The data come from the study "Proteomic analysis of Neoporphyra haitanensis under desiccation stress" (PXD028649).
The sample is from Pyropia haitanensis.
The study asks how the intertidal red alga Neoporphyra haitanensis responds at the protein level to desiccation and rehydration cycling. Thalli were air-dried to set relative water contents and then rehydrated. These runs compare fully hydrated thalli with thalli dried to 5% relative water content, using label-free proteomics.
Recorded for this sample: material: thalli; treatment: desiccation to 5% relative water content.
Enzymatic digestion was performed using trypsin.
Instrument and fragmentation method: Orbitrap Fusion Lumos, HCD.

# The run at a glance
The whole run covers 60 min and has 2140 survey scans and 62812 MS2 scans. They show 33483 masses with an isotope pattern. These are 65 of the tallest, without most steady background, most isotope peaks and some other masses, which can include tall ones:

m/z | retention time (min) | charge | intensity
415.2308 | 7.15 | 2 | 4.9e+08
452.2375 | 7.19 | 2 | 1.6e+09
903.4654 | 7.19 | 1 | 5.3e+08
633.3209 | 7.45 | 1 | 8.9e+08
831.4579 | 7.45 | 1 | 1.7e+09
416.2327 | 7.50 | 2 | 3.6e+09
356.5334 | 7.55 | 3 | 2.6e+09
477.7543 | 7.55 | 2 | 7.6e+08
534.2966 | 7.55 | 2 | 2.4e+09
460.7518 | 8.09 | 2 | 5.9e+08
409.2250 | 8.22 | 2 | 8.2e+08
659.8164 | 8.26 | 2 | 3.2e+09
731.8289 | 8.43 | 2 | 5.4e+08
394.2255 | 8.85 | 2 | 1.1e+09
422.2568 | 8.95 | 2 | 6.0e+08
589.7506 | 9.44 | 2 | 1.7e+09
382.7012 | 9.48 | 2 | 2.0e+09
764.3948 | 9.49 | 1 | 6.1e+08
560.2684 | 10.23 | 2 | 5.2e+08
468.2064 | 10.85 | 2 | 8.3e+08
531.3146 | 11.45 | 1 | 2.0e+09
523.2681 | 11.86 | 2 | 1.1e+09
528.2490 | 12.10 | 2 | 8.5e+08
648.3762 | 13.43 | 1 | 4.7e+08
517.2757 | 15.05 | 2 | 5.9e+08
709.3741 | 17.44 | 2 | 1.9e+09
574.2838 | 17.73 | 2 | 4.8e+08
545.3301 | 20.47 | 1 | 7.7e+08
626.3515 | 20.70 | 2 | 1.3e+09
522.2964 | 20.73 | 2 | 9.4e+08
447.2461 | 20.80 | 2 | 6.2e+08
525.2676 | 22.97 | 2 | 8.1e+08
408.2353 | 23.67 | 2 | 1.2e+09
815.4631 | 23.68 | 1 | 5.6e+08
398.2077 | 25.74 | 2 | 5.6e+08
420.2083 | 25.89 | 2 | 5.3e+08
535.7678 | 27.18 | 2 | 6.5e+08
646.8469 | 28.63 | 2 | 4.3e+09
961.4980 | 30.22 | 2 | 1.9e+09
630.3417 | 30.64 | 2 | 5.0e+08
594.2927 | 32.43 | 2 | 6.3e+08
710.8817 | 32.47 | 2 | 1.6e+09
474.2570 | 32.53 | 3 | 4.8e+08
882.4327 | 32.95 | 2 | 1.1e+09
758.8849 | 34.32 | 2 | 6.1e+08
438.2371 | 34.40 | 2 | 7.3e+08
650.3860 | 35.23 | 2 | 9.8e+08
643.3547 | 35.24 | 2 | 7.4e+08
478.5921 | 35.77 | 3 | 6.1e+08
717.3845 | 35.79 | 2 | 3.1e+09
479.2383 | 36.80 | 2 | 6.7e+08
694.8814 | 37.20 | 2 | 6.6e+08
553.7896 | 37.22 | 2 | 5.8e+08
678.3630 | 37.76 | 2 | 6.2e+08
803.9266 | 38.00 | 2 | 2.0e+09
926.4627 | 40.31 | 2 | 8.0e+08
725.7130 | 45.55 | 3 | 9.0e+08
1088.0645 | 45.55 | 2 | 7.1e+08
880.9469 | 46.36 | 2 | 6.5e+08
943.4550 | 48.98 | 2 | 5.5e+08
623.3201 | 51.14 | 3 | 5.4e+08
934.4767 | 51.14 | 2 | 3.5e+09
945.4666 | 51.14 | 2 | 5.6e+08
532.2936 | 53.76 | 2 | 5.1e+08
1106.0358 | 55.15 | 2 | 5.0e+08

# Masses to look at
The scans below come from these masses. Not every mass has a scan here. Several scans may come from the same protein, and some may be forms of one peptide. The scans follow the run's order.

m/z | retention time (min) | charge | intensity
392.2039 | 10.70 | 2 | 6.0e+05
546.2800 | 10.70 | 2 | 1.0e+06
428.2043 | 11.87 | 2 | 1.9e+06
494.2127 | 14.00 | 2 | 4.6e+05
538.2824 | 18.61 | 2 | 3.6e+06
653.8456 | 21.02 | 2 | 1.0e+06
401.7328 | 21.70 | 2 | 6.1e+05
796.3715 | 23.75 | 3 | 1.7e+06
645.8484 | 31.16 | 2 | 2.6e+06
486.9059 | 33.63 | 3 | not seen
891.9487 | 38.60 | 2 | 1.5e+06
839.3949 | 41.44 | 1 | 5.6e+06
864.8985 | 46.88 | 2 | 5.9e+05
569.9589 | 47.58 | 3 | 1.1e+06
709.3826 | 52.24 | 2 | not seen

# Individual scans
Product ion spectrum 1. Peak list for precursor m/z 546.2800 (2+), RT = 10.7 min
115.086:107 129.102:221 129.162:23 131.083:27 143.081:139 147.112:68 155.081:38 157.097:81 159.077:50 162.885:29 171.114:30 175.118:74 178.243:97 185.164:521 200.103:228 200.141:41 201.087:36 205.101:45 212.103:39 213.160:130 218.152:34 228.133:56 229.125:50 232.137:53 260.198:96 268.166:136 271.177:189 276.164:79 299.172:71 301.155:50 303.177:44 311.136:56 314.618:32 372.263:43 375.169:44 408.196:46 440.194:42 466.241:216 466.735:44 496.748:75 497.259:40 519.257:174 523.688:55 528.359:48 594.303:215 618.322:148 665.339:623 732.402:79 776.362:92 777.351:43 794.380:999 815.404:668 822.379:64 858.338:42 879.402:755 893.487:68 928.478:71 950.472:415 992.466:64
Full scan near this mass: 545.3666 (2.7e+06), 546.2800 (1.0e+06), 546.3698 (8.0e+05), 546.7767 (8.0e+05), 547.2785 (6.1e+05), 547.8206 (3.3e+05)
ID: VLGGM[Oxidation]VNETR
Assignment confidence: 99%
Alternative assignments: none found
Source protein: Uncharacterized protein (I4F81_001442, A0ACC3BLP7, Pyropia yezoensis)
Peak labels: y_1 175.118, a_2 185.164, b_2 213.160, int(LGG) 228.133, y_2 276.164, y_5-NH3^2+ 301.155, int(LGGM[Oxidation]) 375.169, y_9^2+ 496.748, y_4 519.257, y_5 618.322, y_8-CH4SO 815.404, y_7 822.379, y_8 879.402, y_9 992.466

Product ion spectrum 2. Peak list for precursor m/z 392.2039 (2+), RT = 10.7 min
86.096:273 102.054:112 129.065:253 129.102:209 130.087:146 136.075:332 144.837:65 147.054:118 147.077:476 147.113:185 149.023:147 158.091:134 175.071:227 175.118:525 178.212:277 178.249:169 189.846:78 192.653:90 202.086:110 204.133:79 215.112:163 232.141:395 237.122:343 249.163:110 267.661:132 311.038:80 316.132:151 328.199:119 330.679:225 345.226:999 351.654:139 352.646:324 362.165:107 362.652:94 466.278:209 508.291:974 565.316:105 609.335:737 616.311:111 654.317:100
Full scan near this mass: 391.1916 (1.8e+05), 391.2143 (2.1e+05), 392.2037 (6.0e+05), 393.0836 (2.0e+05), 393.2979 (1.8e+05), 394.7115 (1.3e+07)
ID: SSTYLGR
Assignment confidence: 90%
Alternative assignments: none found
Source protein: Uncharacterized protein (I4F81_003940, A0ACC3BUJ0, Pyropia yezoensis)
Peak labels: immonium L/I 86.096, immonium Y 136.075, a_2 147.077, y_1-NH3 158.091, b_2 175.071, y_1 175.118, y_2-NH3 215.112, y_2 232.141, y_3-NH3 328.199, y_3 345.226, y_4 508.291, y_5 609.335

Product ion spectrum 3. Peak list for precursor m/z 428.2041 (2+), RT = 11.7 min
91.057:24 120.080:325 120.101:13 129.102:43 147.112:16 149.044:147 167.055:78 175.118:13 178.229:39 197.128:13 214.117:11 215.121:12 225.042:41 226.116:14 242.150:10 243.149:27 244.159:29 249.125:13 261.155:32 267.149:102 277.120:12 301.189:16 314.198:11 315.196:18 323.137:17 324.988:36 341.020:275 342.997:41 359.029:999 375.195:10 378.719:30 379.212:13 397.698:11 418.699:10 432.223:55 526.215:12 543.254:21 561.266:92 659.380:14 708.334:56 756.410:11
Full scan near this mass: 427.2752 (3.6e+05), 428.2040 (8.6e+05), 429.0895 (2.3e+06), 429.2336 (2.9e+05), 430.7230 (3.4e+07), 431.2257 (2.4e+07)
ID: FFEGNNK
Assignment confidence: 98%
Alternative assignments: none found
Source protein: a variant or close relative of Uncharacterized protein (I4F81_001095, A0ACC3BKL2, Pyropia yezoensis)
Peak labels: immonium F 120.080, y_1-H2O 129.102, y_1 147.112, y_2 261.155, a_2 267.149, y_3 375.195, y_4 432.223, y_5-H2O 543.254, y_5 561.266, y_6 708.334

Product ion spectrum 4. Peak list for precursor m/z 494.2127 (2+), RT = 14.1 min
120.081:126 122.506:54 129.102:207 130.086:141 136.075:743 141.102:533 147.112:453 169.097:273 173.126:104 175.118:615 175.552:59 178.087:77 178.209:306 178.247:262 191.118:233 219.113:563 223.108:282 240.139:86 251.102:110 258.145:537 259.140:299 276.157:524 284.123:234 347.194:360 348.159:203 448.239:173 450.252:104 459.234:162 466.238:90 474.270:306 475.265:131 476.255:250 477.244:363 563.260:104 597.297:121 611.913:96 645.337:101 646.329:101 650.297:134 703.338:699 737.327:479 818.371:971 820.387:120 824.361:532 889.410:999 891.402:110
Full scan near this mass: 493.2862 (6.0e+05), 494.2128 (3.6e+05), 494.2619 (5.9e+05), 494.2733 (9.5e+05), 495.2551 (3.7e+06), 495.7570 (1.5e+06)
ID: YSSSDWSR
Assignment confidence: 99%
Alternative assignments: none found
Source protein: Uncharacterized protein (I4F81_001442, A0ACC3BLP7, Pyropia yezoensis)
Peak labels: immonium Y 136.075, y_1 175.118, a_2 223.108, b_2 251.102, y_3 448.239, y_4 563.260, y_5 650.297, y_6 737.327, y_7 824.361

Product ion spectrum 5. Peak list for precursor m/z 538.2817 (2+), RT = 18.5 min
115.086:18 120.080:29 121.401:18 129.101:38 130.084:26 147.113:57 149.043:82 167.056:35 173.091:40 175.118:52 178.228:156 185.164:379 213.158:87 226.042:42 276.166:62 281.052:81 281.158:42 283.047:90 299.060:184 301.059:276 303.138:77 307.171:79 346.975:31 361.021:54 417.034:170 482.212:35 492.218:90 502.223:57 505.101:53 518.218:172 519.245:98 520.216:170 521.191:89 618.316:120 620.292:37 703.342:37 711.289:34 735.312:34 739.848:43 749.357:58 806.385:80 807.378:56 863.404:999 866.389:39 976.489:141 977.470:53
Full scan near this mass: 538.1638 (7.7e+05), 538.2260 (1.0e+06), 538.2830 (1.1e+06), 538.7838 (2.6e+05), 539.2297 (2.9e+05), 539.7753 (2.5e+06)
Against scan 1, the neutral mass is about 16.00 Da lighter. Recurring here: scan 1's b_2, y_1, y_2, y_4 and y_5. Shifted by that mass: that scan's y_7 to 806.385, y_8 to 863.404, y_9 to 976.489.
ID: VLGGMVNETR
Assignment confidence: 99%
Alternative assignments: none found
Source protein: Uncharacterized protein (I4F81_001442, A0ACC3BLP7, Pyropia yezoensis)
Peak labels: y_1 175.118, a_2 185.164, b_2 213.158, y_2 276.166, y_4-NH3 502.223, y_4 519.245, y_5 618.316, y_6 749.357, y_7 806.385, y_8 863.404, y_9 976.489

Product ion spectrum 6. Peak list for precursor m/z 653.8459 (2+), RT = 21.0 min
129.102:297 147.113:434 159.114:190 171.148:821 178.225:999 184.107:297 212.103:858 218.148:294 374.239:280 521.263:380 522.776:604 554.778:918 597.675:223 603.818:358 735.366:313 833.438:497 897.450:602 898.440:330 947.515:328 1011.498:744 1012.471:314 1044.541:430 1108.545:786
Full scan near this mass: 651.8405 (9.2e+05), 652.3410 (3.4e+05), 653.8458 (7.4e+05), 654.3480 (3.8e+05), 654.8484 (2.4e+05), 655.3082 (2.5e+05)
ID: VVPNYNVM[Oxidation]GVAK
Assignment confidence: 99%
Alternative assignments: none found
Source protein: Uncharacterized protein (I4F81_002949, A0ACC3BRK1, Pyropia yezoensis)
Peak labels: y_1-H2O 129.102, y_1 147.113, a_2 171.148, int(PN-CO) 184.107, int(PN) 212.103, y_2 218.148, y_4 374.239, y_10-CH4SO^2+ 522.776, y_10^2+ 554.778, y_8 897.450, y_9 1011.498, y_10-CH4SO 1044.541, y_10 1108.545

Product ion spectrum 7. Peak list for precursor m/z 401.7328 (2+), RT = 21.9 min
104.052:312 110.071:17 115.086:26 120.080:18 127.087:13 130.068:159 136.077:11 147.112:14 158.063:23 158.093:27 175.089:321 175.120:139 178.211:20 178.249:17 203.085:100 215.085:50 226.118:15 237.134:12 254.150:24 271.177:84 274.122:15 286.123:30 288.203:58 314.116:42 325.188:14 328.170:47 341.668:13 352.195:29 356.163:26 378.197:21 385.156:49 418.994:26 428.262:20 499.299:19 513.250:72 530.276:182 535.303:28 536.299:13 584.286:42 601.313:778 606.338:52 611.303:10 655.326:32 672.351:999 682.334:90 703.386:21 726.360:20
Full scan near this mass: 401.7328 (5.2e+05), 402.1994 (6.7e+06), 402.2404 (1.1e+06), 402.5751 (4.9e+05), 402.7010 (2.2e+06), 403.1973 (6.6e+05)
ID: VPAVNFR
Assignment confidence: 90%
Alternative assignments: none found
Source protein: Uncharacterized protein (I4F81_011248, A0ACC3CF90, Pyropia yezoensis)
Peak labels: immonium F 120.080, y_1-NH3 158.093, y_1 175.120, y_6^2+ 352.195, y_4 535.303, y_5 606.338, y_6 703.386

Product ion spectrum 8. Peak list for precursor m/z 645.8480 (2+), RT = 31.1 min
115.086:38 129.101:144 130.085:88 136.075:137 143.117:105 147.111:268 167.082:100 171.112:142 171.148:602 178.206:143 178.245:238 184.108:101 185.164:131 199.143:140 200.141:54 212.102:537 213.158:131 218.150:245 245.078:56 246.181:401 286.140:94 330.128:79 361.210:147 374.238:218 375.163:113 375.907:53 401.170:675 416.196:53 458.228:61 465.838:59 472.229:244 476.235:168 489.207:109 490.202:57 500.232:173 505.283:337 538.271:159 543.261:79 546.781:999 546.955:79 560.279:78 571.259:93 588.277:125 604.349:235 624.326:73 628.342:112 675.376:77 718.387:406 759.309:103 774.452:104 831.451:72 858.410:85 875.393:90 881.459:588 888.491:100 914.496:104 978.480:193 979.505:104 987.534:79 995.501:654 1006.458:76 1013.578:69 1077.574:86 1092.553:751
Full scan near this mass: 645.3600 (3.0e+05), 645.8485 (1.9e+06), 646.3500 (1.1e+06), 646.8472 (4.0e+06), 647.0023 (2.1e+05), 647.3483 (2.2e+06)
Relative to scan 6, the neutral mass is about 16.00 Da lighter. The peaks in common include scan 6's y_1, y_2 and y_4. Shifted by that mass, divided by the ion's charge: that scan's y_8 to 881.459, y_9 to 995.501, y_10 to 1092.553, y_10^2+ to 546.781.
ID: VVPNYNVMGVAK
Assignment confidence: 99%
Alternative assignments: none found
Source protein: Uncharacterized protein (I4F81_002949, A0ACC3BRK1, Pyropia yezoensis)
Peak labels: y_1-H2O 129.101, y_1-NH3 130.085, immonium Y 136.075, int(VA-CO) 143.117, y_1 147.111, int(VA) 171.112, a_2 171.148, int(PN-CO) 184.108, b_2 199.143, y_2-H2O 200.141, int(PN) 212.102, y_2 218.150, y_4 374.238, int(PNYN) 489.207, y_5 505.283, y_10-NH3^2+ 538.271, y_10^2+ 546.781, int(PNYNV) 588.277, y_6 604.349, y_7 718.387, y_8 881.459, y_9-NH3 978.480, y_9 995.501, y_10 1092.553

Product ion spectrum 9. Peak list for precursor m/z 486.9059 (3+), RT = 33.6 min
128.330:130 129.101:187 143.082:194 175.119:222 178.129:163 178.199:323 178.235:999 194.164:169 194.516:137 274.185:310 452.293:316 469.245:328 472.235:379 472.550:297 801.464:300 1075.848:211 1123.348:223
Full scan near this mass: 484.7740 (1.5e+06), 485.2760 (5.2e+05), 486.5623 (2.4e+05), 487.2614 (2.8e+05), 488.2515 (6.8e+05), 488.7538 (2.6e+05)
ID: no reliable match

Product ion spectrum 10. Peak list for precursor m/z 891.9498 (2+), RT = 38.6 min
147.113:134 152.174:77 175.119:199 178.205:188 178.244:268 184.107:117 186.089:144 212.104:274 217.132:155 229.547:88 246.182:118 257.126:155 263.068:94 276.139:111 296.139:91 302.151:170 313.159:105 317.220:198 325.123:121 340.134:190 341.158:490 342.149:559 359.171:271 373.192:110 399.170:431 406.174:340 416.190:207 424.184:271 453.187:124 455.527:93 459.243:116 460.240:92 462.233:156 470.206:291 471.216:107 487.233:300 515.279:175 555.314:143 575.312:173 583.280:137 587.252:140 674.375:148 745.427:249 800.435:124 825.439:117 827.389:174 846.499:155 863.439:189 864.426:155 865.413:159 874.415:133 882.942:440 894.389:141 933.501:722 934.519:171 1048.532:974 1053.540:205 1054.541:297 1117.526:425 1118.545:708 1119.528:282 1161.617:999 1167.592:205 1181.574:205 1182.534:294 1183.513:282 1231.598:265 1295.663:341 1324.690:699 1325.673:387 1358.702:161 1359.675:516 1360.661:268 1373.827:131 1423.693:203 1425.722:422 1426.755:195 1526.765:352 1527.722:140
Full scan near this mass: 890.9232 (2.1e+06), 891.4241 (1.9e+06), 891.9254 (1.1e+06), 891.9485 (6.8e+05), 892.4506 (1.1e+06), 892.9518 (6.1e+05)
ID: unidentified

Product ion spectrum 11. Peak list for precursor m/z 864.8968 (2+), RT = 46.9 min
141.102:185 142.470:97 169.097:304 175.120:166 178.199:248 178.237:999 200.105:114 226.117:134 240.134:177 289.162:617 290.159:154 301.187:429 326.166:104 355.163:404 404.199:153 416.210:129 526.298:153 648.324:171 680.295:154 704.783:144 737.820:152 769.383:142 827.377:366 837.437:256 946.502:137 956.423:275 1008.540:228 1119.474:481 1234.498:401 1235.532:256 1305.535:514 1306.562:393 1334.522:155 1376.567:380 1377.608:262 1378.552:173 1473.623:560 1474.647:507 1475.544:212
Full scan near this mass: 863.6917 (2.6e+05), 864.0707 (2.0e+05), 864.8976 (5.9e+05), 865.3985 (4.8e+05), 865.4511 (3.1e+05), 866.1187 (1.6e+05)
ID: AALPAADYEFFEN[Deamidated]GGR
Assignment confidence: 98%
Alternative assignments: none found
Source protein: Uncharacterized protein (I4F81_003940, A0ACC3BUJ0, Pyropia yezoensis)
Peak labels: y_1 175.120, int(PAA) 240.134, y_3 289.162, int(PAAD) 355.163, y_6 680.295, y_7 827.377, y_8 956.423, y_9 1119.474, y_10 1234.498, y_11 1305.535, y_12 1376.567, y_13 1473.623

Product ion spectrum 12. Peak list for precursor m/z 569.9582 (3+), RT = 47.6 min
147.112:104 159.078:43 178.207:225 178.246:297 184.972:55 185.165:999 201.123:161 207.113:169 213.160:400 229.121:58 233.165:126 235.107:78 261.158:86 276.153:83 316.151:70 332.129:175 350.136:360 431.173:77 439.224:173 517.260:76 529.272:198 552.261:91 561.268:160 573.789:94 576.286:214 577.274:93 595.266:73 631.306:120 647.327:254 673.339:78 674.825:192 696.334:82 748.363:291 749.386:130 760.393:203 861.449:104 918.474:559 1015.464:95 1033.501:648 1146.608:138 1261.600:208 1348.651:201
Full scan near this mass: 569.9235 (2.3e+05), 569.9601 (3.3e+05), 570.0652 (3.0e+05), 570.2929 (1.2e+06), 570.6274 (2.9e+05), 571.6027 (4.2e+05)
ID: VLFSDLDGTLAHYEK
Assignment confidence: 99%
Alternative assignments: none found
Source protein: Uncharacterized protein (I4F81_003940, A0ACC3BUJ0, Pyropia yezoensis)
Peak labels: y_1 147.112, int(GT) 159.078, a_2 185.165, int(DL-CO) 201.123, int(FS-CO) 207.113, b_2 213.160, int(DL) 229.121, int(FS) 235.107, y_2 276.153, int(SDL) 316.151, int(FSD) 350.136, y_3 439.224, y_9^2+ 517.260, y_10^2+ 573.789, y_4 576.286, y_11^2+ 631.306, y_5 647.327, y_12^2+ 674.825, y_13^2+ 748.363, y_6 760.393, y_7 861.449, y_8 918.474, y_9 1033.501, y_11 1261.600, y_12 1348.651

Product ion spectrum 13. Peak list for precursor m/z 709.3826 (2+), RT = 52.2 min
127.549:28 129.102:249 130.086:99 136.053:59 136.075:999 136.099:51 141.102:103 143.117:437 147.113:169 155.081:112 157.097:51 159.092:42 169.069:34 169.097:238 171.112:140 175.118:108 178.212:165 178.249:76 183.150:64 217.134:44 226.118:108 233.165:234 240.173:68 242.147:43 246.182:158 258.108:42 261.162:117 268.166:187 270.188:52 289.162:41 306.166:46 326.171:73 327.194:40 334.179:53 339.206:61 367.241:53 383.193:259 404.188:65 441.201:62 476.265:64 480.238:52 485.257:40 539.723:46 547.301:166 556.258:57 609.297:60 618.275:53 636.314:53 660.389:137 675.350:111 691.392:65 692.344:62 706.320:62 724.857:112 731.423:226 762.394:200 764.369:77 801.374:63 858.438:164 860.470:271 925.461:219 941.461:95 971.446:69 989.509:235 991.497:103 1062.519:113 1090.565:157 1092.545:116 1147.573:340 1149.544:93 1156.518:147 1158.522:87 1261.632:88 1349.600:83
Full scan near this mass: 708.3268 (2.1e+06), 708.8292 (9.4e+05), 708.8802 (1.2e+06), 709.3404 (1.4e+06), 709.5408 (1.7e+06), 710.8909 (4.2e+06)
ID: GVLGTEEALAAVMR at M+1
Assignment confidence: 99%
Alternative assignments: none found
Source protein: Uncharacterized protein (I4F81_003940, A0ACC3BUJ0, Pyropia yezoensis)
Peak labels: a_2 129.102, b_2 157.097, y_1 175.118, y_4 476.265, y_5 547.301, y_6 660.389, y_7 731.423, y_8 860.470, y_9 989.509, y_10 1090.565, y_11 1147.573

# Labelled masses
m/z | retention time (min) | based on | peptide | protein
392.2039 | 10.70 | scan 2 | SSTYLGR | Uncharacterized protein (A0ACC3BUJ0)
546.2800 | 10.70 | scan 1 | VLGGM[Oxidation]VNETR | Uncharacterized protein (A0ACC3BLP7)
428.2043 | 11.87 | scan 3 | FFEGNNK | a variant or close relative of Uncharacterized protein (A0ACC3BKL2)
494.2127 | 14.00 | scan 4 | YSSSDWSR | Uncharacterized protein (A0ACC3BLP7)
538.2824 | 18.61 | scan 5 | VLGGMVNETR | Uncharacterized protein (A0ACC3BLP7)
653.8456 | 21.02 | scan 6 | VVPNYNVM[Oxidation]GVAK | Uncharacterized protein (A0ACC3BRK1)
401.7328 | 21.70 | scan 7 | VPAVNFR | Uncharacterized protein (A0ACC3CF90)
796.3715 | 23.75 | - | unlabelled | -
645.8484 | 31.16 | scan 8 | VVPNYNVMGVAK | Uncharacterized protein (A0ACC3BRK1)
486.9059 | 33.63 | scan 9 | unlabelled | -
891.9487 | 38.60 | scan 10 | unlabelled | -
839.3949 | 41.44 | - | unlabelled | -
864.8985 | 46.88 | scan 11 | AALPAADYEFFEN[Deamidated]GGR | Uncharacterized protein (A0ACC3BUJ0)
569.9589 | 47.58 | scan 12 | VLFSDLDGTLAHYEK | Uncharacterized protein (A0ACC3BUJ0)
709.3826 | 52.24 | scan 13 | GVLGTEEALAAVMR at M+1 | Uncharacterized protein (A0ACC3BUJ0)

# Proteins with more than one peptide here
- Scans 1, 4 and 5: 2 peptides of Uncharacterized protein (I4F81_001442, A0ACC3BLP7, Pyropia yezoensis). These scans cover residues 309-316 and 392-401 of its 643 residues.
- Scans 2, 11, 12 and 13: 4 peptides of Uncharacterized protein (I4F81_003940, A0ACC3BUJ0, Pyropia yezoensis). These scans cover residues 6-20, 90-96, 98-113 and 286-299 of its 337 residues.